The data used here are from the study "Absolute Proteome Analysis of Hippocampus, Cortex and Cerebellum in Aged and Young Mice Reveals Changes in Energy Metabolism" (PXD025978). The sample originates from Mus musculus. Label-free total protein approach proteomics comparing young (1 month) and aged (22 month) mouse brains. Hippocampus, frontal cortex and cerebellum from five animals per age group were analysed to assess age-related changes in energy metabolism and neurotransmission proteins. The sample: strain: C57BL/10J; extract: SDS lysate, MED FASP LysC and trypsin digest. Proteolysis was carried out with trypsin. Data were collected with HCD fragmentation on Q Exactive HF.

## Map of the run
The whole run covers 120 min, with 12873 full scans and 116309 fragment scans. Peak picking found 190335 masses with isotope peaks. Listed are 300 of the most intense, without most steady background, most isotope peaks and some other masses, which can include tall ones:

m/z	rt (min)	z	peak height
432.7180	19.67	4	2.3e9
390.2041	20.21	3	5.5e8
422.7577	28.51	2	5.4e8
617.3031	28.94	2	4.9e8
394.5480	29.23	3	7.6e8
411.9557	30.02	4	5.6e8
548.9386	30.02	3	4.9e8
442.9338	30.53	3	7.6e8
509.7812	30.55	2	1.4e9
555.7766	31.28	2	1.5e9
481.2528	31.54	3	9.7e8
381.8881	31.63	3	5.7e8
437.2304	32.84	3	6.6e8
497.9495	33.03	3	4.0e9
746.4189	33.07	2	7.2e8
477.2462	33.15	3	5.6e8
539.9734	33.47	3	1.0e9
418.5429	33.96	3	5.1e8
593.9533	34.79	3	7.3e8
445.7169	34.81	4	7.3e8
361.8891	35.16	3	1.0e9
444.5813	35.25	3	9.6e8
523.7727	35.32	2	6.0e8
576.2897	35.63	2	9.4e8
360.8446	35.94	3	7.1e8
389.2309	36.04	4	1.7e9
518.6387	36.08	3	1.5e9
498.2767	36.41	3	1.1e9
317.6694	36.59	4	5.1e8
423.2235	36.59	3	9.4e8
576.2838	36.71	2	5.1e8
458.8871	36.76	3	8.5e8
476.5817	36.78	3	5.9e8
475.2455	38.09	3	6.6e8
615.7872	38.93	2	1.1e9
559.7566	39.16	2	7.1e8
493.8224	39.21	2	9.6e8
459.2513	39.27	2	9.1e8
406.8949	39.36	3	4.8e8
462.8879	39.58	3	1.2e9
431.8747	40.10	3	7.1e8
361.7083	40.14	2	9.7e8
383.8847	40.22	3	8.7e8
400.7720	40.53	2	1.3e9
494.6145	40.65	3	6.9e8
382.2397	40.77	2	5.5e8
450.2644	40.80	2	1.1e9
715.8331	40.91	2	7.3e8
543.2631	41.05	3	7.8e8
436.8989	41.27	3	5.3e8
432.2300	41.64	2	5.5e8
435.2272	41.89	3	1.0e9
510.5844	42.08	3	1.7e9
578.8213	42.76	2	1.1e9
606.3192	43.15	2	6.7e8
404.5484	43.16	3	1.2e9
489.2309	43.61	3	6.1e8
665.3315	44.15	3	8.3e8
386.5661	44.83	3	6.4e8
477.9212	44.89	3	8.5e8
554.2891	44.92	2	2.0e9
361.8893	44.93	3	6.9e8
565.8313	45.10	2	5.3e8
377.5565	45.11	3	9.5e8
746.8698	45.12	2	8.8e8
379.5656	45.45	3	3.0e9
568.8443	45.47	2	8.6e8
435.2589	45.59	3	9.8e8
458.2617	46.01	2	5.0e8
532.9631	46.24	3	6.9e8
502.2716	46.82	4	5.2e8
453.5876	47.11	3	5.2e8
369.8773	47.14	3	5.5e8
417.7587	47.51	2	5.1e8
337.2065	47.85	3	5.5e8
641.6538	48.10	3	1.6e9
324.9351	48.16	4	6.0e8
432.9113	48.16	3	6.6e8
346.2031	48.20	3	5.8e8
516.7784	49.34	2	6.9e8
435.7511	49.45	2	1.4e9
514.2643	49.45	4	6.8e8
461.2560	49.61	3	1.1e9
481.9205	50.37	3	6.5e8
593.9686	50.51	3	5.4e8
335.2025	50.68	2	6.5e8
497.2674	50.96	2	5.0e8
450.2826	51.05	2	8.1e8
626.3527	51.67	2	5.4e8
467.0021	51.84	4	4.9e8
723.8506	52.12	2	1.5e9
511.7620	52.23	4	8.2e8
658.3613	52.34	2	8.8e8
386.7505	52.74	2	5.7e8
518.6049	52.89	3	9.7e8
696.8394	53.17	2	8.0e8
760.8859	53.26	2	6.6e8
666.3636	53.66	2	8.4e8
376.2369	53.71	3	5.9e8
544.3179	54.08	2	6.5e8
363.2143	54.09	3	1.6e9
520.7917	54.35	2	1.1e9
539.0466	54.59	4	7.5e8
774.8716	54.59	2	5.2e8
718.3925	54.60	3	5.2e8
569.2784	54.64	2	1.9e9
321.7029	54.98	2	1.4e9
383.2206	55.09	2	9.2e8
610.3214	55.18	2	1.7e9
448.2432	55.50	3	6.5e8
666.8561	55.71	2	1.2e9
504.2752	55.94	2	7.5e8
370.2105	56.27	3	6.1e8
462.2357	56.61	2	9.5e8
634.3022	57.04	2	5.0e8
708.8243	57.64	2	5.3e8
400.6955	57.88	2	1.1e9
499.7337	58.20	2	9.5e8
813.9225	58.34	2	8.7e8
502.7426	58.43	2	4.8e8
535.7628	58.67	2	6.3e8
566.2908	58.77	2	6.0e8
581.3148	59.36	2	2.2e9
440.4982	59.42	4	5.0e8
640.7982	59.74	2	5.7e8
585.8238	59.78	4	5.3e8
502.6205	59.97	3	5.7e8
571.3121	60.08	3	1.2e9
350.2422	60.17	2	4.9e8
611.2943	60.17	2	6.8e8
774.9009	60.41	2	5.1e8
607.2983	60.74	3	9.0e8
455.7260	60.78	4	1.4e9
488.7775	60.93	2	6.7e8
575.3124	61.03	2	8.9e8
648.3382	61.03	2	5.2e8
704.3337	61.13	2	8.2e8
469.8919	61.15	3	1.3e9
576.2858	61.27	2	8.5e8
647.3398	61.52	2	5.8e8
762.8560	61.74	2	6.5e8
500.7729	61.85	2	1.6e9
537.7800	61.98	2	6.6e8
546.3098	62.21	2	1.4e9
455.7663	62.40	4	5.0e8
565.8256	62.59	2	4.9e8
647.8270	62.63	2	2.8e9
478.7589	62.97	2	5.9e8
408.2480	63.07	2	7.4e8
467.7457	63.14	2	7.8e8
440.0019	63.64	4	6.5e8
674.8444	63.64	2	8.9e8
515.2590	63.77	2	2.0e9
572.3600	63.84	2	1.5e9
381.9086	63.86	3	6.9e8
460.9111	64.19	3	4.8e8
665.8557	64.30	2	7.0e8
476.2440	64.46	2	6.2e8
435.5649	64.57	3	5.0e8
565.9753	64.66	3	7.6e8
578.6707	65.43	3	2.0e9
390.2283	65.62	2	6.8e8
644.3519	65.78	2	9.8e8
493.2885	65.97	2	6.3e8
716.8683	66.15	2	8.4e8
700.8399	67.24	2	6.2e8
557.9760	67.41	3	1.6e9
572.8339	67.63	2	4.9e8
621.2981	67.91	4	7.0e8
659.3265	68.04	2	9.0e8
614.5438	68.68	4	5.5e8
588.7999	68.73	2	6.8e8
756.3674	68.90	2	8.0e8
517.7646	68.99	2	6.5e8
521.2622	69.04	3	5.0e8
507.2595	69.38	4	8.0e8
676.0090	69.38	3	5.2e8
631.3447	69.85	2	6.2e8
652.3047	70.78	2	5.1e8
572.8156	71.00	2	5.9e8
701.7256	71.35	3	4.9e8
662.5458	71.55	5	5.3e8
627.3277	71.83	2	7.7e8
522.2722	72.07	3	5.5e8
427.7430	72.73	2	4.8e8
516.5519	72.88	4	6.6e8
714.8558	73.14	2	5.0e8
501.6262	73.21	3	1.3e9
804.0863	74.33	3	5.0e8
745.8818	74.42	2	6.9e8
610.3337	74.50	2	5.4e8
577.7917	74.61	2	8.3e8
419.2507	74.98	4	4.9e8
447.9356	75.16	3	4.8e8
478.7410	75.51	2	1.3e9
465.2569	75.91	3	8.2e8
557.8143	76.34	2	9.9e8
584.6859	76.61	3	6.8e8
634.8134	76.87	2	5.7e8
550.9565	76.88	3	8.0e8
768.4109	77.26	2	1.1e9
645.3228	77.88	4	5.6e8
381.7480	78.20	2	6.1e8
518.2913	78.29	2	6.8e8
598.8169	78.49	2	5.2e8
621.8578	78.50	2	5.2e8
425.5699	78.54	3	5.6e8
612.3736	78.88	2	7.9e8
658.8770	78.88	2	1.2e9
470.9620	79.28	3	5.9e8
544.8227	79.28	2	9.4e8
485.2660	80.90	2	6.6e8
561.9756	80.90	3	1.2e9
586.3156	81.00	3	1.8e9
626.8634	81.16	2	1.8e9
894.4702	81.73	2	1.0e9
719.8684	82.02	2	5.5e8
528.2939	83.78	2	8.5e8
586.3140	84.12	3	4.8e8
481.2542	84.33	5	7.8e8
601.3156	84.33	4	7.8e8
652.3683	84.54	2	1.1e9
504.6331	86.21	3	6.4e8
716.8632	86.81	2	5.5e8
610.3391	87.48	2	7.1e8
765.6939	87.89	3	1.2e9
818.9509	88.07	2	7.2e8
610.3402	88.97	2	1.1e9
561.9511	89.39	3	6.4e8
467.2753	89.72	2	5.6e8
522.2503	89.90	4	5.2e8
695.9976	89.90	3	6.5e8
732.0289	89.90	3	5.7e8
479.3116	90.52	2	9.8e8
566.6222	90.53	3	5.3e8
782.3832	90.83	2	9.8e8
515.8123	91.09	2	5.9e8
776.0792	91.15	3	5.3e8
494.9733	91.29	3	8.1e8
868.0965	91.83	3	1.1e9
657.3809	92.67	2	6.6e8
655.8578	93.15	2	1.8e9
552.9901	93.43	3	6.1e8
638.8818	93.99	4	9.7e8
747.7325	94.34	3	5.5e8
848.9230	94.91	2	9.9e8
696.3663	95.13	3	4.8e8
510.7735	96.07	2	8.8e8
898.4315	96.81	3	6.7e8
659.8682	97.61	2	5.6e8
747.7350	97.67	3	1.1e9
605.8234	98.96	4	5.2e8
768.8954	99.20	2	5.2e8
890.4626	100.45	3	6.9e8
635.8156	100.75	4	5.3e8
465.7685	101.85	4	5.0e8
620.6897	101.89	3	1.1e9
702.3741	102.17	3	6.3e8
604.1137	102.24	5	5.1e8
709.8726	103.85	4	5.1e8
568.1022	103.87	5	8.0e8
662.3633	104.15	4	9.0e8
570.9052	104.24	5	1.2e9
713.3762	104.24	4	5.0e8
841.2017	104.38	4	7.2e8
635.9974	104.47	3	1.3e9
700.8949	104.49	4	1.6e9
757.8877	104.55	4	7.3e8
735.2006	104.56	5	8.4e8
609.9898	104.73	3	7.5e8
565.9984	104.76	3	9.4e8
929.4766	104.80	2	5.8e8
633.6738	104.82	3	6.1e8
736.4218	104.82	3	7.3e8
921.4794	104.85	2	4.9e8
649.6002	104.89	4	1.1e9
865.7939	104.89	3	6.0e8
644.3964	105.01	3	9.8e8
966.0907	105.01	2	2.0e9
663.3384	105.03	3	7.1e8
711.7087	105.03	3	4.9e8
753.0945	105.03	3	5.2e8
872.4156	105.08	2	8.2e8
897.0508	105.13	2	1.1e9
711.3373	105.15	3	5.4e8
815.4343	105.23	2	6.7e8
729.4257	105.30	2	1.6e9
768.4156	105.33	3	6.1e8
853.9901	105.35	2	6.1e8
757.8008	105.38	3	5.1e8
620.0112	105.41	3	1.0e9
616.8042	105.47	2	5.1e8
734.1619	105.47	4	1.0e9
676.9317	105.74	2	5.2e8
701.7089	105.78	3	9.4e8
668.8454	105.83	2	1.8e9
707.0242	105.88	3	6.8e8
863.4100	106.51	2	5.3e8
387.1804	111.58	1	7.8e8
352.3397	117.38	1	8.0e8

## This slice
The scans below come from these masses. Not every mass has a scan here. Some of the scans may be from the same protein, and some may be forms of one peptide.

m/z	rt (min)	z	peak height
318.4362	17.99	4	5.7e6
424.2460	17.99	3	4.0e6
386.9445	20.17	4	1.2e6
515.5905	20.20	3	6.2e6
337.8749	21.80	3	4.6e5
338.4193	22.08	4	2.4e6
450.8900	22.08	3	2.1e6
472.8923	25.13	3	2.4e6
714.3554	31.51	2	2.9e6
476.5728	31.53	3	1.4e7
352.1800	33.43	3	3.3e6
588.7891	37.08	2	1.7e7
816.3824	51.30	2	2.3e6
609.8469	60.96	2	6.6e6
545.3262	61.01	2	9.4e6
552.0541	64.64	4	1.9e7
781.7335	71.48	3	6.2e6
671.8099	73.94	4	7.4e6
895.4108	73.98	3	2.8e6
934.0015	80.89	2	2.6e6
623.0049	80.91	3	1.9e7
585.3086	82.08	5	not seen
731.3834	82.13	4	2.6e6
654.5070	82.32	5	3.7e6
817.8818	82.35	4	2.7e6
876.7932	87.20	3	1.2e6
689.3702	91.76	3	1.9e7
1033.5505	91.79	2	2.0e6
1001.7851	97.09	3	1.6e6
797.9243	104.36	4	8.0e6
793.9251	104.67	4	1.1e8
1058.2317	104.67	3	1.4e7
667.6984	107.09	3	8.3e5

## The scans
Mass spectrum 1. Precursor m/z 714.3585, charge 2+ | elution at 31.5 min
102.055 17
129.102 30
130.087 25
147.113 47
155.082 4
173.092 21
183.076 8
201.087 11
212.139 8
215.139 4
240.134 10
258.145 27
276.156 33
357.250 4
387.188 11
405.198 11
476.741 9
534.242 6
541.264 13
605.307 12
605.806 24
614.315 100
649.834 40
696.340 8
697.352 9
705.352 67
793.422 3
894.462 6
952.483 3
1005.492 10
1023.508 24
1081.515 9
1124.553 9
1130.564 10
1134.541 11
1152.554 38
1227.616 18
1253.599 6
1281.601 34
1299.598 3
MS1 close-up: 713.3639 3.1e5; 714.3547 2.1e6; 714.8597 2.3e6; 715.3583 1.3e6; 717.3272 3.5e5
Peptide call: EAPPRELTEEEK (confidence 0.99)
Protein: Cytoplasmic dynein 1 intermediate chain 1 (Dync1i1, O88485)
Marked peaks: 102.055 a1, 129.102 y1-H2O, 130.087 y1-NH3, 147.113 y1, 173.092 a2, 183.076 b2-H2O, 201.087 b2, 215.139 int. LT, 258.145 y2-H2O, 276.156 y2, 387.188 y3-H2O, 405.198 y3, 534.242 y4, 605.307 y10-H2O^2+, 605.806 y10-NH3^2+, 614.315 y10^2+, 649.834 y11^2+, 705.352 parent-H2O^2+, 793.422 b7, 894.462 b8, 1005.492 b9-H2O, 1023.508 b9, 1124.553 a10, 1130.564 y9, 1134.541 b10-H2O, 1152.554 b10, 1227.616 y10, 1253.599 a11, 1281.601 b11

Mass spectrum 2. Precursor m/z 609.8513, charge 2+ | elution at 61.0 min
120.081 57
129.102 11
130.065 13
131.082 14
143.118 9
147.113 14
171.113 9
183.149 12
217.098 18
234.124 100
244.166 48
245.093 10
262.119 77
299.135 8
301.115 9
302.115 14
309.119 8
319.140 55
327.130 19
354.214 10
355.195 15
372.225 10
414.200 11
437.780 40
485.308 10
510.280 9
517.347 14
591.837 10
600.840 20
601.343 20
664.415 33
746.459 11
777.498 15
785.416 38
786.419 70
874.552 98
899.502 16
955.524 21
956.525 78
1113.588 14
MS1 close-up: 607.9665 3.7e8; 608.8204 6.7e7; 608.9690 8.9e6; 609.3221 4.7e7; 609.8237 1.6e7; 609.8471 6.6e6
Peptide call: EGGTPLFTLRK (confidence 0.90)
Protein: Dihydrolipoyllysine-residue succinyltransferase component of 2-oxoglutarate dehydrogenase complex, mitochondrial (Dlst, Q9D2G2)
Marked peaks: 120.081 imm F, 129.102 y1-H2O, 147.113 y1, 327.130 b4-H2O, 437.780 y7^2+, 517.347 y4, 600.840 parent-H2O^2+, 601.343 parent-H2O^2+ isotope, 664.415 y5, 777.498 y6, 874.552 y7

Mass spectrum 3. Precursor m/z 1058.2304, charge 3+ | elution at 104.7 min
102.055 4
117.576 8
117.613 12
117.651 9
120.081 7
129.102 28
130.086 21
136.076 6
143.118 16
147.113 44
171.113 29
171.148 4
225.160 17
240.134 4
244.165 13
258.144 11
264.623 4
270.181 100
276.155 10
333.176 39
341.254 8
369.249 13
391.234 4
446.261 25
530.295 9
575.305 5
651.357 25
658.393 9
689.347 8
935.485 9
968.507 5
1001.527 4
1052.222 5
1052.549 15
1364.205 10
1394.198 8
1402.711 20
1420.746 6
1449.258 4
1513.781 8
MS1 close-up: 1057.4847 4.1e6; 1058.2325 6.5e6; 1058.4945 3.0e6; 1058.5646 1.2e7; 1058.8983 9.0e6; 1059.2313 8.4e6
Peptide call: GLVVPVIRNVETMNYADIERTINELGEK (confidence 0.90)
Protein: Dihydrolipoyllysine-residue succinyltransferase component of 2-oxoglutarate dehydrogenase complex, mitochondrial (Dlst, Q9D2G2)
Marked peaks: 102.055 imm E, 129.102 y1-H2O, 130.086 y1-NH3, 136.076 imm Y, 143.118 a2, 147.113 y1, 171.113 b2, 258.144 y2-H2O, 270.181 b3, 276.155 y2, 333.176 y3, 341.254 a4, 369.249 b4, 446.261 y4, 530.295 y9^2+, 575.305 y5, 651.357 y11^2+, 689.347 y6, 968.507 y25^3+, 1001.527 y26^3+, 1052.222 parent-H2O^3+, 1052.549 parent-NH3^3+, 1364.205 b24^2+, 1394.198 y24-NH3^2+, 1402.711 y24^2+, 1420.746 b25^2+, 1449.258 b26^2+, 1513.781 b27^2+

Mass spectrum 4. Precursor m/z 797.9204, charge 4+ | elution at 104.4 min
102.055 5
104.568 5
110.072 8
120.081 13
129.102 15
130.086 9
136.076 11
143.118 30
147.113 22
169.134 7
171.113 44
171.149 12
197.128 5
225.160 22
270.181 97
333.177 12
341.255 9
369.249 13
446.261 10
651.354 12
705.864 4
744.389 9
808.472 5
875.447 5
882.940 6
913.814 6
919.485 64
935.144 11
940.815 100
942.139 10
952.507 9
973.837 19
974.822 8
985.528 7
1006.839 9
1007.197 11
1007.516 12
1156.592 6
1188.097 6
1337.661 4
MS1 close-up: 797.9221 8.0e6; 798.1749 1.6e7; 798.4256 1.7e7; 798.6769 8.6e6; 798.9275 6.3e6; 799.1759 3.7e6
Relative to scan 3, the neutral mass is about 15.98 Da heavier. Recurring here: scan 3's b2, b3, b4, y1, y3, y4 and y11^2+. Shifted by that mass, divided by the ion's charge: that scan's y25^3+ to 973.837.
Peptide call: GLVVPVIRNVETM(ox)NYADIERTINELGEK (confidence 0.90)
Protein: Dihydrolipoyllysine-residue succinyltransferase component of 2-oxoglutarate dehydrogenase complex, mitochondrial (Dlst, Q9D2G2)
Marked peaks: 102.055 imm E, 129.102 y1-H2O, 130.086 y1-NH3, 136.076 imm Y, 143.118 a2, 147.113 y1, 169.134 int. VP-CO, 171.113 b2, 197.128 int. VP, 270.181 b3, 333.177 y3, 341.255 a4, 369.249 b4, 446.261 y4, 651.354 y11^2+, 744.389 y13^2+, 882.940 y15^2+, 940.815 y24^3+, 973.837 y25^3+

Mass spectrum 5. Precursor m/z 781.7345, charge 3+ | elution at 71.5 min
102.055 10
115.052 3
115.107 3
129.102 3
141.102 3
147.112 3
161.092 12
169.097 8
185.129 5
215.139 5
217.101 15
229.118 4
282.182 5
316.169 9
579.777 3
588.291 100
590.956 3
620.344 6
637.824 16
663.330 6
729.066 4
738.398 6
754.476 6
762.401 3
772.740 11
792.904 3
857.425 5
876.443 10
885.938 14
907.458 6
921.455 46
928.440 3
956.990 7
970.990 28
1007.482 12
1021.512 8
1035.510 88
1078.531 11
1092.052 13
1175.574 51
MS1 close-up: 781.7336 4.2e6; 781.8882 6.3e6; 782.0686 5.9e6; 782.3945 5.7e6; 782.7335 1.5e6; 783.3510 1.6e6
Peptide call: TLVEIRANRADSEEEGAVELAA (confidence 0.90)
Protein: Cytoplasmic dynein 1 intermediate chain 1 (Dync1i1, O88485)
Marked peaks: 102.055 imm E, 161.092 y2, 215.139 b2, 620.344 b11^2+, 792.904 b14^2+, 857.425 b15^2+, 885.938 b16^2+, 921.455 b17^2+, 970.990 b18^2+, 1035.510 b19^2+, 1092.052 b20^2+

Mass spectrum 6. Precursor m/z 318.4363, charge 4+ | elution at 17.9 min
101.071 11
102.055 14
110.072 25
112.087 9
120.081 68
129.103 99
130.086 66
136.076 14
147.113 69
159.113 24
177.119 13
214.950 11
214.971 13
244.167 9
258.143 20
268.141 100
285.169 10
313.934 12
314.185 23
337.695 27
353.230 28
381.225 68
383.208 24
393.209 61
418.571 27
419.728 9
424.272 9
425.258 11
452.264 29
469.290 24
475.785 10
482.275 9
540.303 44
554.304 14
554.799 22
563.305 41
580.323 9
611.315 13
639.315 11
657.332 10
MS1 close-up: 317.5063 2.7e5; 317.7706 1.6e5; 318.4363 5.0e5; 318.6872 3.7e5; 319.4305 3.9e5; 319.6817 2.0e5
Peptide call: QRLAQIREEK (confidence 0.90)
Protein: Cytoplasmic dynein 1 intermediate chain 1 (Dync1i1, O88485) (or a close relative)
Marked peaks: 101.071 a1, 102.055 imm E, 112.087 imm R-NH3, 129.103 y1-H2O, 130.086 y1-NH3, 147.113 y1, 258.143 y2-H2O, 268.141 b2-NH3, 285.169 b2, 313.934 parent-H2O^4+, 314.185 parent-NH3^4+, 337.695 y5^2+, 381.225 b3-NH3, 393.209 y6-NH3^2+, 425.258 b7-NH3^2+, 452.264 b4-NH3, 469.290 b4, 554.304 b9-NH3^2+, 580.323 b5-NH3

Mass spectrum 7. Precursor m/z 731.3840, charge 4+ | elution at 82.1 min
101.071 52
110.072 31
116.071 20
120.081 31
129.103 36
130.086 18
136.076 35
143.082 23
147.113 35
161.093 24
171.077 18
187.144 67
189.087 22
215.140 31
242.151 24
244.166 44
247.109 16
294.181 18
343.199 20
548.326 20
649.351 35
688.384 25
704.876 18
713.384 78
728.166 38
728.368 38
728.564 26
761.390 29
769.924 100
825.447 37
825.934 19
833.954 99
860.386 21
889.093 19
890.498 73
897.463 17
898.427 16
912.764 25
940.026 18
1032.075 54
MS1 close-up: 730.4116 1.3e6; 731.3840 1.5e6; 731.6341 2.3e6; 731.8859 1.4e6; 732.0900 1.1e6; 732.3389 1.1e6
Peptide call: TLQWDTDPSVLQLQSDSELGRRLHK (confidence 0.90)
Protein: Cytoplasmic dynein 1 intermediate chain 1 (Dync1i1, O88485)
Marked peaks: 101.071 imm Q, 110.072 imm H, 129.103 y1-H2O, 130.086 y1-NH3, 147.113 y1, 187.144 a2, 215.140 b2, 242.151 int. LQ, 343.199 b3, 548.326 y9^2+, 649.351 y11^2+, 688.384 y18^3+, 704.876 y12-NH3^2+, 713.384 y12^2+, 769.924 y13^2+, 825.447 y14-NH3^2+, 833.954 y14^2+, 860.386 b7, 890.498 y15^2+, 940.026 y16^2+, 1032.075 y18^2+

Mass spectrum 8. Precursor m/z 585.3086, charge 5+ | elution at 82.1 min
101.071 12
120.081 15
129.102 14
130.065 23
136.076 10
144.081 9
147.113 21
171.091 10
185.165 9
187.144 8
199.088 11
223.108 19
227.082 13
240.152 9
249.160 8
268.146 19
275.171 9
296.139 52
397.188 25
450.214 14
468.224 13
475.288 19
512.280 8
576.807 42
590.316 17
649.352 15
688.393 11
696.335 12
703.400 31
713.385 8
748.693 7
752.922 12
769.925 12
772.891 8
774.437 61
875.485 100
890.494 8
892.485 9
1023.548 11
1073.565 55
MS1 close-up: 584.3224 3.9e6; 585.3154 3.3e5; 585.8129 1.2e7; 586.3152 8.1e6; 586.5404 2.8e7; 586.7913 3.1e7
Same neutral mass as scan 7, in a different charge state and at about the same time. The peaks in common include scan 7's y1, y11^2+, y12^2+, y13^2+, y15^2+ and y18^3+.
Peptide call: TLQWDTDPSVLQLQSDSELGRRLHK (confidence 0.90)
Protein: Cytoplasmic dynein 1 intermediate chain 1 (Dync1i1, O88485)
Marked peaks: 101.071 imm Q, 129.102 y1-H2O, 147.113 y1, 187.144 a2, 649.352 y11^2+, 688.393 y18^3+, 713.385 y12^2+, 769.925 y13^2+, 890.494 y15^2+, 1023.548 y18-NH3^2+

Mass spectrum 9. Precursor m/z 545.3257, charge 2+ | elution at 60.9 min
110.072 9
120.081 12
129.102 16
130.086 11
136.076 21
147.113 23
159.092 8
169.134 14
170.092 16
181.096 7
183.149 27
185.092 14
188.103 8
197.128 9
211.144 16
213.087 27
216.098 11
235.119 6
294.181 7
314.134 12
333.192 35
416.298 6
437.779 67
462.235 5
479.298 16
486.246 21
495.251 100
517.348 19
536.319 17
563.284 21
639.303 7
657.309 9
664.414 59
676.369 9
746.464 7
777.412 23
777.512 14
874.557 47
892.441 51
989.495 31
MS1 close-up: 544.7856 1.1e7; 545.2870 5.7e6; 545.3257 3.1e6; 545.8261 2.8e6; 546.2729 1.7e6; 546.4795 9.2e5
Against scan 2, this peptide measures about 129.05 Da lighter. The peaks in common include scan 2's y1, y4, y5, y7 and y7^2+.
Peptide call: GGTPLFTLRK (confidence 0.99)
Protein: Dihydrolipoyllysine-residue succinyltransferase component of 2-oxoglutarate dehydrogenase complex, mitochondrial (Dlst, Q9D2G2)
Marked peaks: 120.081 imm F, 129.102 y1-H2O, 130.086 y1-NH3, 147.113 y1, 188.103 a3, 216.098 b3, 416.298 y3, 437.779 y7^2+, 479.298 y8-H2O^2+, 517.348 y4, 536.319 parent-H2O^2+, 664.414 y5, 874.557 y7

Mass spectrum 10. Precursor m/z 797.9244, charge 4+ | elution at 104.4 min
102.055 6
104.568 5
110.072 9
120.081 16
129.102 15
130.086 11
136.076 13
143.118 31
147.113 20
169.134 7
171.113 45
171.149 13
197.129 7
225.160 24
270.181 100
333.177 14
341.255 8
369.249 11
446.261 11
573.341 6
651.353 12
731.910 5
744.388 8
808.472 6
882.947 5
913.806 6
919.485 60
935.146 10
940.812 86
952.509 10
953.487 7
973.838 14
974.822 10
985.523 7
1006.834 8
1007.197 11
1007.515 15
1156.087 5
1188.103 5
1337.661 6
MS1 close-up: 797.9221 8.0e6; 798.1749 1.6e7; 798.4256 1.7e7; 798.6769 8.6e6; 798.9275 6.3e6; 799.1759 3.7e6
Same precursor as scan 4 and at about the same time. Recurring here: scan 4's y1, y3, y4, y11^2+, y13^2+, y15^2+, y24^3+ and y25^3+.
Peptide call: GLVVPVIRNVETM(ox)NYADIERTINELGEK (confidence 0.90)
Protein: Dihydrolipoyllysine-residue succinyltransferase component of 2-oxoglutarate dehydrogenase complex, mitochondrial (Dlst, Q9D2G2)
Marked peaks: 102.055 imm E, 129.102 y1-H2O, 130.086 y1-NH3, 136.076 imm Y, 143.118 a2, 147.113 y1, 169.134 int. VP-CO, 171.113 b2, 197.129 int. VP, 270.181 b3, 333.177 y3, 341.255 a4, 369.249 b4, 446.261 y4, 651.353 y11^2+, 744.388 y13^2+, 882.947 y15^2+, 940.812 y24^3+, 973.838 y25^3+

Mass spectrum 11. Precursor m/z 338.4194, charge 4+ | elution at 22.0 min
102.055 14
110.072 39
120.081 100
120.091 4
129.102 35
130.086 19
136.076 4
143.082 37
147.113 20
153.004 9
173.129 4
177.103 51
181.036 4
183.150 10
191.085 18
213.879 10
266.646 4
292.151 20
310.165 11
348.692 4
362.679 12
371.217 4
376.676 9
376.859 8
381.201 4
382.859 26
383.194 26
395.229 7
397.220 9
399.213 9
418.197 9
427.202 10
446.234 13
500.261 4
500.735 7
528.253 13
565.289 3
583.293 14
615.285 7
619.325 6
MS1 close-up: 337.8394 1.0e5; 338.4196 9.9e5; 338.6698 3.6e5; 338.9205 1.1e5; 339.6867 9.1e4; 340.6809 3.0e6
Peptide call: GFGRGGAESHTFK (confidence 0.90)
Protein: Cysteine-rich protein 1 (Crip1, P63254)
Marked peaks: 102.055 imm E, 110.072 imm H, 120.081 imm F, 129.102 y1-H2O, 130.086 y1-NH3, 147.113 y1, 177.103 a2, 266.646 y4^2+, 310.165 y5^2+, 382.859 y11^3+, 383.194 y11^3+ isotope, 395.229 y3, 619.325 y5

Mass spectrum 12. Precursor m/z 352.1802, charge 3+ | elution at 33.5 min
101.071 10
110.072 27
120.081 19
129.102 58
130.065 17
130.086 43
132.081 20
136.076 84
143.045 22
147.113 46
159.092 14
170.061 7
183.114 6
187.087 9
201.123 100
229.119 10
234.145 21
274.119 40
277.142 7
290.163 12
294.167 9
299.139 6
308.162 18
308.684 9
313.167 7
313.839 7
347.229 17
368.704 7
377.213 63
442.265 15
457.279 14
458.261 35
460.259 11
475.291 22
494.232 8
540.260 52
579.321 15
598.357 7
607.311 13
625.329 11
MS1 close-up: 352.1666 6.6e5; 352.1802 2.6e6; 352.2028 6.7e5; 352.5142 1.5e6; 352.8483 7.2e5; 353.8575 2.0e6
Peptide call: DWHRPCLK (confidence 0.99)
Protein: Cysteine-rich protein 1 (Crip1, P63254)
Marked peaks: 110.072 imm H, 129.102 y1-H2O, 130.086 y1-NH3, 147.113 y1, 159.092 imm W, 274.119 a2, 308.684 y5^2+, 313.839 y7^3+, 368.704 y6-NH3^2+, 377.213 y6^2+, 460.259 y4, 494.232 int. HRPC

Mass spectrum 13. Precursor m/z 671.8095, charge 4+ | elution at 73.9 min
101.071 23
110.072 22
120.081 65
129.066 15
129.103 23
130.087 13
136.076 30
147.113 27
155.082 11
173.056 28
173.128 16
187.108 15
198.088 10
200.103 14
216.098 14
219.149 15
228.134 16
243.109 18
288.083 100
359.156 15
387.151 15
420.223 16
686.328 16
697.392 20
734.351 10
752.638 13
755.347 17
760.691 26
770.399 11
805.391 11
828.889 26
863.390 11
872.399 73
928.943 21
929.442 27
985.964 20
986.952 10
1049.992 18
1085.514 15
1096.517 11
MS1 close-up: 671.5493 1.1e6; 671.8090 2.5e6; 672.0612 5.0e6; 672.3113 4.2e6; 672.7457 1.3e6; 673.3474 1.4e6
Peptide call: DGDVQAGANLSFNRQFYDEHWSK (confidence 0.99)
Protein: Cytoplasmic dynein 1 intermediate chain 1 (Dync1i1, O88485)
Marked peaks: 101.071 imm Q, 110.072 imm H, 120.081 imm F, 129.066 int. AG, 129.103 y1-H2O, 130.087 y1-NH3, 136.076 imm Y, 147.113 y1, 173.056 b2, 200.103 int. QA, 228.134 int. VQ, 243.109 int. GAN, 288.083 b3, 359.156 a4, 387.151 b4, 420.223 y3, 686.328 y5, 755.347 y11^2+, 828.889 y12^2+, 863.390 y13-H2O^2+, 872.399 y13^2+, 928.943 y14^2+, 929.442 y14^2+ isotope, 985.964 y15^2+, 1049.992 y17^2+, 1085.514 y18^2+

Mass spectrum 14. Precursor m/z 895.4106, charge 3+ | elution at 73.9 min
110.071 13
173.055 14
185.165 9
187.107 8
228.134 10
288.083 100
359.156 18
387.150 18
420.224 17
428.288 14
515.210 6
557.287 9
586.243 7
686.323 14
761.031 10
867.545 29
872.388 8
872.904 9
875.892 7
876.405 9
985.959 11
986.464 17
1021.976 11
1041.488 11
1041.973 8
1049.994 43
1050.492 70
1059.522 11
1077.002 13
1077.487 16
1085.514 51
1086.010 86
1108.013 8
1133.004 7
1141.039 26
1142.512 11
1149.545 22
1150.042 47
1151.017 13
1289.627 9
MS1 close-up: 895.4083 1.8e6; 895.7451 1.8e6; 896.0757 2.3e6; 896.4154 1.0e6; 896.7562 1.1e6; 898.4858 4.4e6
Same neutral mass as scan 13, in a different charge state and at about the same time. Shared peaks include that scan's b3, b4, y3, y5, y13^2+, y15^2+, y17^2+ and y18^2+.
Peptide call: DGDVQAGANLSFNRQFYDEHWSK (confidence 0.90)
Protein: Cytoplasmic dynein 1 intermediate chain 1 (Dync1i1, O88485)
Marked peaks: 110.071 imm H, 173.055 b2, 228.134 int. VQ, 288.083 b3, 359.156 a4, 387.150 b4, 420.224 y3, 515.210 b5, 557.287 y4, 586.243 b6, 686.323 y5, 872.388 y13^2+, 985.959 y15^2+, 986.464 y15^2+ isotope, 1041.488 y17-NH3^2+, 1049.994 y17^2+, 1050.492 y17^2+ isotope, 1077.002 y18-NH3^2+, 1085.514 y18^2+, 1086.010 y18^2+ isotope, 1133.004 b20^2+, 1141.039 y19-NH3^2+, 1149.545 y19^2+, 1150.042 y19^2+ isotope

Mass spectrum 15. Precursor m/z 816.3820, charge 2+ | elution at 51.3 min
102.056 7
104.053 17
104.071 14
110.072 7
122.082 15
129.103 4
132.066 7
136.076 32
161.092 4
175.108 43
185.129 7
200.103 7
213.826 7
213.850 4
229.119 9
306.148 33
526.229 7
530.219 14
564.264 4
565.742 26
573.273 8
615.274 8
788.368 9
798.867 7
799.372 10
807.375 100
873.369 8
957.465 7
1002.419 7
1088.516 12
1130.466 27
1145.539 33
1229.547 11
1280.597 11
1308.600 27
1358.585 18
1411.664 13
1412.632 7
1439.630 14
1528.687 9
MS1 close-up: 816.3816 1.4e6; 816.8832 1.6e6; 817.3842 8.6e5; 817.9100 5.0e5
Compared with scan 5, this peptide measures about 711.43 Da lighter. Shared peaks include scan 5's y2. Shifted by that mass, divided by the ion's charge: scan 5's b16^2+ to 530.219 (b10^2+ here), b17^2+ to 565.742 (b11^2+ here).
Peptide call: ANRADSEEEGAVELAA (confidence 0.99)
Protein: Cytoplasmic dynein 1 intermediate chain 1 (Dync1i1, O88485)
Marked peaks: 102.056 imm E, 161.092 y2, 530.219 b10^2+, 565.742 b11^2+, 615.274 b6, 807.375 parent-H2O^2+, 873.369 b8, 1002.419 b9, 1130.466 b11, 1229.547 b12, 1358.585 b13

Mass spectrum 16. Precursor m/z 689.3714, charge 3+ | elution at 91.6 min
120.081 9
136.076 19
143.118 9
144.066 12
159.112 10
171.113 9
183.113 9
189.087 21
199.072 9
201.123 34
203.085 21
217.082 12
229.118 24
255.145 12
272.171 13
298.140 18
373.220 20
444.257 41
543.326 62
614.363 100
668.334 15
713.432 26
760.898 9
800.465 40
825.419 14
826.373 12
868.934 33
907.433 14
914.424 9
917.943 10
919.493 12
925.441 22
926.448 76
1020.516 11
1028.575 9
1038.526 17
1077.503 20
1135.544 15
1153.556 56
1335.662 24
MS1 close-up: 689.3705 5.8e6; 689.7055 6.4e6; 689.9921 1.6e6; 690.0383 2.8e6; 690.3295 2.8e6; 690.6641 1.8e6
Peptide call: EVVYRDYIDISVAVATPR (confidence 0.99)
Protein: Dihydrolipoyllysine-residue succinyltransferase component of 2-oxoglutarate dehydrogenase complex, mitochondrial (Dlst, Q9D2G2)
Marked peaks: 136.076 imm Y, 143.118 int. VA-CO, 171.113 int. VA, 201.123 a2, 229.118 b2, 255.145 y2-NH3, 272.171 y2, 373.220 y3, 444.257 y4, 543.326 y5, 614.363 y6, 668.334 b11-H2O^2+, 713.432 y7, 800.465 y8, 907.433 b7-H2O, 919.493 y16^2+, 925.441 b7, 1020.516 b8-H2O, 1028.575 y10, 1038.526 b8, 1135.544 b9-H2O, 1153.556 b9, 1335.662 b11-H2O

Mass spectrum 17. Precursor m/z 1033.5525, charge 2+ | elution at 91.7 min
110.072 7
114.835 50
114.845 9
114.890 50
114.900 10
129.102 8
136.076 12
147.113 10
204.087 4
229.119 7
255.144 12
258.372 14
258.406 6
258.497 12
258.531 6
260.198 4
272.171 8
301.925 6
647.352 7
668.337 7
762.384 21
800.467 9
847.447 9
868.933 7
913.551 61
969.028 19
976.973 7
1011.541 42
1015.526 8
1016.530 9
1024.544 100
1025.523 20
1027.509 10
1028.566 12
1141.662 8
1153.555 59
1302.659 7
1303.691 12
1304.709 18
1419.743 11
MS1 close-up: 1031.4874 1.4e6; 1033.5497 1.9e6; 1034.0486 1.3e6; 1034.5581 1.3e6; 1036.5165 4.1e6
Same neutral mass as scan 16, in a different charge state and at about the same time. Shared peaks include scan 16's b2, b9, y2, y8 and y10.
Peptide call: EVVYRDYIDISVAVATPR (confidence 0.99)
Protein: Dihydrolipoyllysine-residue succinyltransferase component of 2-oxoglutarate dehydrogenase complex, mitochondrial (Dlst, Q9D2G2)
Marked peaks: 136.076 imm Y, 229.119 b2, 255.144 y2-NH3, 272.171 y2, 647.352 b5, 668.337 b11-H2O^2+, 762.384 b6, 800.467 y8, 847.447 b15^2+, 913.551 y9, 969.028 y17^2+, 1011.541 y10-NH3, 1024.544 parent-H2O^2+, 1028.566 y10, 1141.662 y11, 1153.555 b9, 1304.709 y12, 1419.743 y13

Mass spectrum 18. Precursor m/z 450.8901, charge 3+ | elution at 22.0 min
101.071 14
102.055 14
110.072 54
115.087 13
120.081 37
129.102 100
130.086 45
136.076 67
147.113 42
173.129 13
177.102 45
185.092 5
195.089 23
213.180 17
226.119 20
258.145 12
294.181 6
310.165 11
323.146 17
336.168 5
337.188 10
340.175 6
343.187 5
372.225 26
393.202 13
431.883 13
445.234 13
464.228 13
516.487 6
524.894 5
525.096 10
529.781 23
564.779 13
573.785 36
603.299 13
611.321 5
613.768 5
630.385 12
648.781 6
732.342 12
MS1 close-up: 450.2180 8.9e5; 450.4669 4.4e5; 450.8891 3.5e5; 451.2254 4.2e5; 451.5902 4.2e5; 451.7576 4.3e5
Peptide call: GFGRGGAESHTFK (confidence 0.90)
Protein: Cysteine-rich protein 1 (Crip1, P63254)
Marked peaks: 102.055 imm E, 110.072 imm H, 120.081 imm F, 129.102 y1-H2O, 130.086 y1-NH3, 147.113 y1, 177.102 a2, 294.181 y2, 310.165 y5^2+, 431.883 y12^3+, 564.779 y11-H2O^2+, 573.785 y11^2+, 603.299 b7, 732.342 b8

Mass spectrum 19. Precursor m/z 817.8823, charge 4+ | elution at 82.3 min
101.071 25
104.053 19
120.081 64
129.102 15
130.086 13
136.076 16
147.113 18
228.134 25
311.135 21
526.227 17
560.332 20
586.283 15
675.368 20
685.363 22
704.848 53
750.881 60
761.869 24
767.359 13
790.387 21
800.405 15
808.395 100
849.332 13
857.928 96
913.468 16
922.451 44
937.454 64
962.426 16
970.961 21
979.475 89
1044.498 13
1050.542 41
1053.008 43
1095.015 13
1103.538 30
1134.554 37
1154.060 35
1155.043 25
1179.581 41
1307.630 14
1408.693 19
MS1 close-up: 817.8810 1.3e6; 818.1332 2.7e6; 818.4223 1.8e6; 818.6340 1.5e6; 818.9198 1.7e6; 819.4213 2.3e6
Peptide call: EAQNTCAMLTTFNEVDMSNIQEMRARHK (confidence 0.90)
Protein: Dihydrolipoyllysine-residue succinyltransferase component of 2-oxoglutarate dehydrogenase complex, mitochondrial (Dlst, Q9D2G2)
Marked peaks: 101.071 imm Q, 104.053 imm M, 120.081 imm F, 129.102 y1-H2O, 130.086 y1-NH3, 147.113 y1, 311.135 b3-H2O, 526.227 b5-H2O, 685.363 y11^2+, 750.881 y12^2+, 808.395 y13^2+, 849.332 b8, 857.928 y14^2+, 922.451 y15^2+, 970.961 y16-NH3^2+, 979.475 y16^2+, 1044.498 y17-NH3^2+, 1053.008 y17^2+, 1095.015 y18-NH3^2+, 1103.538 y18^2+, 1154.060 y19^2+
Probable second peptide in the scan: LNTQEIFDDWARK/2 at m/z 818.41, with 228.134 b2, 560.332 y4, 586.283 b5, 790.387 y6, 937.454 y7, 1050.542 y8, 1179.581 y9, 1408.693 y11

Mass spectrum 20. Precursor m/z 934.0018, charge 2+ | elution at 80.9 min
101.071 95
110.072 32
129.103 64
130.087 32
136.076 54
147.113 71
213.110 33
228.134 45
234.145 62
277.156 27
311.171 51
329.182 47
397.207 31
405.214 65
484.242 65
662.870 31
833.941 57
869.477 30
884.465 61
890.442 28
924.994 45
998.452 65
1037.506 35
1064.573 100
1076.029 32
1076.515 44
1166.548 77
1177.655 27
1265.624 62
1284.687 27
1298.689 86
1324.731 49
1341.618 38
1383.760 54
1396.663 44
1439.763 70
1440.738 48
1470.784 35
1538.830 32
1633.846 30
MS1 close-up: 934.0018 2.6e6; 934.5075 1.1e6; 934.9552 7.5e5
Peptide call: VTQVDFLPREVVSYSK (confidence 0.99)
Protein: Cytoplasmic dynein 1 intermediate chain 1 (Dync1i1, O88485)
Marked peaks: 101.071 imm Q, 129.103 y1-H2O, 130.087 y1-NH3, 136.076 imm Y, 147.113 y1, 228.134 int. QV, 234.145 y2, 311.171 b3-H2O, 329.182 b3, 397.207 y3, 484.242 y4, 662.870 y11^2+, 833.941 y14^2+, 884.465 y15^2+, 924.994 parent-H2O^2+, 1064.573 y9, 1177.655 y10, 1284.687 b11, 1324.731 y11, 1383.760 b12, 1439.763 y12, 1470.784 b13, 1538.830 y13, 1633.846 b14

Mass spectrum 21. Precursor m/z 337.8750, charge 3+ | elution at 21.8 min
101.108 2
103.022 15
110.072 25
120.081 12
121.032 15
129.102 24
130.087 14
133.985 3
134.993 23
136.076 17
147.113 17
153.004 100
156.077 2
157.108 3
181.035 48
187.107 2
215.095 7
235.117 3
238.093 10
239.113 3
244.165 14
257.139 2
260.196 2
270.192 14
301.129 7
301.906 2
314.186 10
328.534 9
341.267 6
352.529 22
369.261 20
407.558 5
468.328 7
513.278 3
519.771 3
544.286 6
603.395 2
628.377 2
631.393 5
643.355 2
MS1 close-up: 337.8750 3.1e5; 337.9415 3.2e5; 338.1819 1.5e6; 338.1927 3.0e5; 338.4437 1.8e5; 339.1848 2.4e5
Peptide call: RIVVYHPK (confidence 0.99)
Protein: DENN domain-containing protein 10 (Dennd10, Q9D8N2)
Marked peaks: 101.108 imm K, 110.072 imm H, 129.102 y1-H2O, 130.087 y1-NH3, 136.076 imm Y, 147.113 y1, 244.165 y2, 270.192 b2, 341.267 a3, 369.261 b3, 468.328 b4, 544.286 y4, 603.395 a5, 631.393 b5, 643.355 y5

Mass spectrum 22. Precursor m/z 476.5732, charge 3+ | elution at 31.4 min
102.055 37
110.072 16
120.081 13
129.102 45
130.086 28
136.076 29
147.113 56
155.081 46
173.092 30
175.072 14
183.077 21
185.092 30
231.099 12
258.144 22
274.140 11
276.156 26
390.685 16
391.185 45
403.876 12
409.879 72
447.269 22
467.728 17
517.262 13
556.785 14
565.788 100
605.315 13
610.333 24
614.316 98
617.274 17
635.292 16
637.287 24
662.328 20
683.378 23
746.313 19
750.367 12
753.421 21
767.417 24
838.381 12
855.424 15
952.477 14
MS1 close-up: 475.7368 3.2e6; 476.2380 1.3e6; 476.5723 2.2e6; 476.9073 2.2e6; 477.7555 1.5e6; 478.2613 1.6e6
The same neutral mass as scan 1, at another charge and at about the same time. Shared peaks include scan 1's y1, y2 and y10^2+.
Peptide call: EAPPRELTEEEK (confidence 0.99)
Protein: Cytoplasmic dynein 1 intermediate chain 1 (Dync1i1, O88485)
Marked peaks: 102.055 a1, 129.102 y1-H2O, 130.086 y1-NH3, 147.113 y1, 173.092 a2, 183.077 b2-H2O, 231.099 int. TE, 258.144 y2-H2O, 276.156 y2, 409.879 y10^3+, 517.262 y8^2+, 556.785 y9-H2O^2+, 565.788 y9^2+, 605.315 y10-H2O^2+, 614.316 y10^2+, 617.274 y5-H2O, 635.292 y5, 662.328 b6-H2O

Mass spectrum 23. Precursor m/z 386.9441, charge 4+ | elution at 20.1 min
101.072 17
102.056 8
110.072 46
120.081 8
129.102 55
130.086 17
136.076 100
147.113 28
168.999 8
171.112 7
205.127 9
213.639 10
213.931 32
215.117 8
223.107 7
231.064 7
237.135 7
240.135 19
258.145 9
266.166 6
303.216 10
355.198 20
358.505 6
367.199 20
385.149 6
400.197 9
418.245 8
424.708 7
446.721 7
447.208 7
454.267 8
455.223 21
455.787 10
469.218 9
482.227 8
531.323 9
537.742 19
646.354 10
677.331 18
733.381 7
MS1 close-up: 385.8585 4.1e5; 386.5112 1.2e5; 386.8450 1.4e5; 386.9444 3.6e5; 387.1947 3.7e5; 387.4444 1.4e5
Peptide call: KEPVQDDSDLDRK (confidence 0.99)
Protein: Cytoplasmic dynein 1 intermediate chain 1 (Dync1i1, O88485)
Marked peaks: 101.072 imm Q, 102.056 imm E, 129.102 y1-H2O, 130.086 y1-NH3, 147.113 y1, 240.135 b2-H2O, 258.145 b2, 266.166 y4^2+, 303.216 y2, 355.198 b3, 367.199 y6^2+, 418.245 y3, 424.708 y7^2+, 454.267 b4, 482.227 y8^2+, 531.323 y4, 537.742 y9-NH3^2+, 646.354 y5, 733.381 y6

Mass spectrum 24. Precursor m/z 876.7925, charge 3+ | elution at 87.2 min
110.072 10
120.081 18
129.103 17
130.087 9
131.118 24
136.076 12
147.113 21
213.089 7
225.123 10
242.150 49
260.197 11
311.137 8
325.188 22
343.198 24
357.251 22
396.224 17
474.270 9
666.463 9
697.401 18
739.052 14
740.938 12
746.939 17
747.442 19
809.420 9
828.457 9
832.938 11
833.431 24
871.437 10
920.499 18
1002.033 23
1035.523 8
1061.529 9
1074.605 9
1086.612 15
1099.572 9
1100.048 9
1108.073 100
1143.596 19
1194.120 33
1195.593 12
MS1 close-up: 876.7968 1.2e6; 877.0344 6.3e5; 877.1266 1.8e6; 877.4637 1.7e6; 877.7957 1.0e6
Peptide call: LQTAPDYGQGMNPISRLAQIQQAK (confidence 0.90)
Protein: Double-stranded RNA-binding protein Staufen homolog 1 (Stau1, Q3UKX3)
Marked peaks: 129.103 y1-H2O, 130.087 y1-NH3, 136.076 imm Y, 147.113 y1, 213.089 int. PD, 225.123 b2-NH3, 242.150 b2, 325.188 b3-H2O, 343.198 b3, 396.224 b4-H2O, 474.270 y4, 920.499 y17^2+, 1002.033 y18^2+, 1099.572 y20-NH3^2+, 1108.073 y20^2+, 1143.596 y21^2+, 1194.120 y22^2+

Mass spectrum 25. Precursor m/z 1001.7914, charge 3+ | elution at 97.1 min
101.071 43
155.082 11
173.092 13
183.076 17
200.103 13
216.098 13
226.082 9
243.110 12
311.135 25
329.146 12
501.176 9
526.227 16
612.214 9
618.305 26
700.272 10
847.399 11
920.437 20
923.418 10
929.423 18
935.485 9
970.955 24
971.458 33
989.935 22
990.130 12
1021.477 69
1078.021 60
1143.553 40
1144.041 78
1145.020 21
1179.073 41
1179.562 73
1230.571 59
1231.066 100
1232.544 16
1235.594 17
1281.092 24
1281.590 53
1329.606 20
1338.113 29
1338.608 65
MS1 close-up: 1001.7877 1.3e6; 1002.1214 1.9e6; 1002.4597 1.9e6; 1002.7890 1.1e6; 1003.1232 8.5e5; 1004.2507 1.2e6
Against scan 19, the neutral mass is about 265.15 Da lighter. Moved by the same mass, divided by the ion's charge: that scan's y12^2+ to 618.305 (y10^2+ here), y17^2+ to 920.437 (y15^2+ here), y18^2+ to 970.955 (y16^2+ here), y19^2+ to 1021.477 (y17^2+ here).
Peptide call: EAQNTCAMLTTFNEVDMSNIQEMRAR (confidence 0.90)
Protein: Dihydrolipoyllysine-residue succinyltransferase component of 2-oxoglutarate dehydrogenase complex, mitochondrial (Dlst, Q9D2G2)
Marked peaks: 101.071 imm Q, 173.092 a2, 183.076 b2-H2O, 200.103 int. AQ, 216.098 int. NT, 243.110 int. QN, 311.135 b3-H2O, 329.146 b3, 526.227 b5-H2O, 618.305 y10^2+, 700.272 b7-H2O, 920.437 y15^2+, 970.955 y16^2+, 971.458 y16^2+ isotope, 1021.477 y17^2+, 1078.021 y18^2+, 1143.553 y19^2+, 1179.073 y20^2+, 1230.571 y21^2+, 1231.066 y21^2+ isotope, 1235.594 y10, 1281.092 y22^2+, 1281.590 y22^2+ isotope, 1329.606 y23-NH3^2+, 1338.113 y23^2+, 1338.608 y23^2+ isotope

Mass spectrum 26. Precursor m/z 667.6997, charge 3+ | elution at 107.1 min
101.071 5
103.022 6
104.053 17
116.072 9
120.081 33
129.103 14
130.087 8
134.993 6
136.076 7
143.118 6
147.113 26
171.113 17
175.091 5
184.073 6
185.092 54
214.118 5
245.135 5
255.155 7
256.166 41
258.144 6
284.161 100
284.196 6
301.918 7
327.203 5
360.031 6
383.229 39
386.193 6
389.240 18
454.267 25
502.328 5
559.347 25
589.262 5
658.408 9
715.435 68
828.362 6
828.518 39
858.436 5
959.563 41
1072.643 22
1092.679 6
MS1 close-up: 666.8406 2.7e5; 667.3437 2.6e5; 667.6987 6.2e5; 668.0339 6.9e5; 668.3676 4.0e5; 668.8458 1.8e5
Peptide call: (ac)-AAVVAMDTQLMLGVGLIEK (confidence 0.99)
Protein: DENN domain-containing protein 10 (Dennd10, Q9D8N2)
Marked peaks: 101.071 imm Q, 104.053 imm M, 129.103 y1-H2O, 130.087 y1-NH3, 143.118 int. AV-CO, 147.113 y1, 171.113 int. AV, 185.092 b2, 214.118 int. GVG, 256.166 a3, 258.144 y2-H2O, 284.161 b3, 284.196 int. GLI, 327.203 int. LGVG, 383.229 b4, 389.240 y3, 454.267 b5, 502.328 y4, 559.347 y5, 658.408 y6, 715.435 y7, 828.518 y8, 959.563 y9, 1072.643 y10

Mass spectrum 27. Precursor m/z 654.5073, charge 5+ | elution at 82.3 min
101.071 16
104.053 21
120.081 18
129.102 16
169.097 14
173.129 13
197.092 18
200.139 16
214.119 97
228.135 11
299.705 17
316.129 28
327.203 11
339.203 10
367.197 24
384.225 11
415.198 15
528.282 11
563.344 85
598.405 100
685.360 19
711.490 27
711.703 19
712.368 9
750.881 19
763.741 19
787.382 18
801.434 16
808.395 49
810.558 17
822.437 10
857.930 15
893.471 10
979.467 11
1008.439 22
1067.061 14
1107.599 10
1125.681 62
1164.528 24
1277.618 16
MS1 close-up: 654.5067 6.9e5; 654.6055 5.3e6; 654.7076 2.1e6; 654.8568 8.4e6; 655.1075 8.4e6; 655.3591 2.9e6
The same neutral mass as scan 19, in a different charge state and at about the same time. The peaks in common include that scan's y11^2+, y12^2+, y13^2+, y14^2+ and y16^2+.
Peptide call: EAQNTCAMLTTFNEVDMSNIQEMRARHK (confidence 0.60)
Protein: Dihydrolipoyllysine-residue succinyltransferase component of 2-oxoglutarate dehydrogenase complex, mitochondrial (Dlst, Q9D2G2), if the peptide is right
Marked peaks: 101.071 imm Q, 104.053 imm M, 120.081 imm F, 129.102 y1-H2O, 528.282 y8^2+, 685.360 y11^2+, 750.881 y12^2+, 808.395 y13^2+, 857.930 y14^2+, 979.467 y16^2+

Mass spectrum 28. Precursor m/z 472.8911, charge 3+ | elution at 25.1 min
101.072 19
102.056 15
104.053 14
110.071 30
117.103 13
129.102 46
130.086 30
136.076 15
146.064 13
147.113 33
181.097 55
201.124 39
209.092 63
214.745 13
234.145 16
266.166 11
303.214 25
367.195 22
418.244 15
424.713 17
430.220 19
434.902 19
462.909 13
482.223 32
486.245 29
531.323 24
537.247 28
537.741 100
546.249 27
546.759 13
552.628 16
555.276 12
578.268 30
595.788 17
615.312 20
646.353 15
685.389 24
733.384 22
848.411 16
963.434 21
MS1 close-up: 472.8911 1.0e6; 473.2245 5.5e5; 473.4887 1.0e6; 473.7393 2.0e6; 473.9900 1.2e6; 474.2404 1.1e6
Relative to scan 23, the neutral mass is about 128.10 Da lighter. Recurring here: scan 23's y3, y4, y4^2+, y5, y6, y6^2+, y7^2+ and y8^2+.
Peptide call: EPVQDDSDLDRK (confidence 0.99)
Protein: Cytoplasmic dynein 1 intermediate chain 1 (Dync1i1, O88485)
Marked peaks: 101.072 imm Q, 102.056 a1, 129.102 y1-H2O, 130.086 y1-NH3, 147.113 y1, 209.092 b2-H2O, 266.166 y4^2+, 303.214 y2, 367.195 y6^2+, 418.244 y3, 424.713 y7^2+, 482.223 y8^2+, 531.323 y4, 537.247 y9-H2O^2+, 537.741 y9-NH3^2+, 546.249 y9^2+, 595.788 y10^2+, 646.353 y5, 733.384 y6, 848.411 y7, 963.434 y8

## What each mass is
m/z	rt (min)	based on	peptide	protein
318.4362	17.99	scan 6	QRLAQIREEK	Dync1i1 (or a close relative)
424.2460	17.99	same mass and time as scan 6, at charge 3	QRLAQIREEK	Dync1i1 (or a close relative)
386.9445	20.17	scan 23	KEPVQDDSDLDRK	Dync1i1
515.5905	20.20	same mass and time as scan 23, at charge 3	KEPVQDDSDLDRK	Dync1i1
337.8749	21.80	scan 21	RIVVYHPK	Dennd10
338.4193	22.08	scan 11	GFGRGGAESHTFK	Crip1
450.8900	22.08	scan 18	GFGRGGAESHTFK	Crip1
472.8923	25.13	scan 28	EPVQDDSDLDRK	Dync1i1
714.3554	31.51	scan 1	EAPPRELTEEEK	Dync1i1
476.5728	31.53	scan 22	EAPPRELTEEEK	Dync1i1
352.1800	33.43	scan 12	DWHRPCLK	Crip1
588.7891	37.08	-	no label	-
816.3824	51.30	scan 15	ANRADSEEEGAVELAA	Dync1i1
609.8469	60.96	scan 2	EGGTPLFTLRK	Dlst
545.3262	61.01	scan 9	GGTPLFTLRK	Dlst
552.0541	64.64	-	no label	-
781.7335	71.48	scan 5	TLVEIRANRADSEEEGAVELAA	Dync1i1
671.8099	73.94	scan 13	DGDVQAGANLSFNRQFYDEHWSK	Dync1i1
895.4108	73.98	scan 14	DGDVQAGANLSFNRQFYDEHWSK	Dync1i1
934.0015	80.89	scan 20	VTQVDFLPREVVSYSK	Dync1i1
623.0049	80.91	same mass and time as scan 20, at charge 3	VTQVDFLPREVVSYSK	Dync1i1
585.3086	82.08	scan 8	TLQWDTDPSVLQLQSDSELGRRLHK	Dync1i1
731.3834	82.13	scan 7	TLQWDTDPSVLQLQSDSELGRRLHK	Dync1i1
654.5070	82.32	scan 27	EAQNTCAMLTTFNEVDMSNIQEMRARHK (uncertain)	Dlst, if the peptide is right
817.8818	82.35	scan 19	EAQNTCAMLTTFNEVDMSNIQEMRARHK	Dlst
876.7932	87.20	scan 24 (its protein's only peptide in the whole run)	LQTAPDYGQGMNPISRLAQIQQAK	Stau1 (rests on one peptide)
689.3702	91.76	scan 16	EVVYRDYIDISVAVATPR	Dlst
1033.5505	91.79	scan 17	EVVYRDYIDISVAVATPR	Dlst
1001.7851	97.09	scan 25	EAQNTCAMLTTFNEVDMSNIQEMRAR	Dlst
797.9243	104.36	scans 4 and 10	GLVVPVIRNVETM(ox)NYADIERTINELGEK	Dlst
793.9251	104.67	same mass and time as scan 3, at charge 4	GLVVPVIRNVETMNYADIERTINELGEK	Dlst
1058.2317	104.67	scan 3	GLVVPVIRNVETMNYADIERTINELGEK	Dlst
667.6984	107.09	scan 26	(ac)-AAVVAMDTQLMLGVGLIEK	Dennd10

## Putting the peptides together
- Scans 1, 5, 6, 7, 8, 13, 14, 15, 20, 22, 23 and 28: 9 peptides of Cytoplasmic dynein 1 intermediate chain 1 (Dync1i1, O88485). These scans cover residues 16-25, 43-55, 106-130, 136-151, 193-204, 247-269 and 607-628 of its 628 residues. 1 of the peptides could also come from a close relative.
- Scans 2, 3, 4, 9, 10, 16, 17, 19 and 25: 6 peptides of Dihydrolipoyllysine-residue succinyltransferase component of 2-oxoglutarate dehydrogenase complex, mitochondrial (Dlst, Q9D2G2). These scans cover residues 136-146, 241-268 and 309-354 of its 454 residues. Scan 27 may belong here too.
- Scans 11, 12 and 18: 2 peptides of Cysteine-rich protein 1 (Crip1, P63254). These scans cover residues 23-30 and 65-77 of its 77 residues.
- Scans 21 and 26: 2 peptides of DENN domain-containing protein 10 (Dennd10, Q9D8N2). These scans cover residues 2-20 and 182-189 of its 357 residues.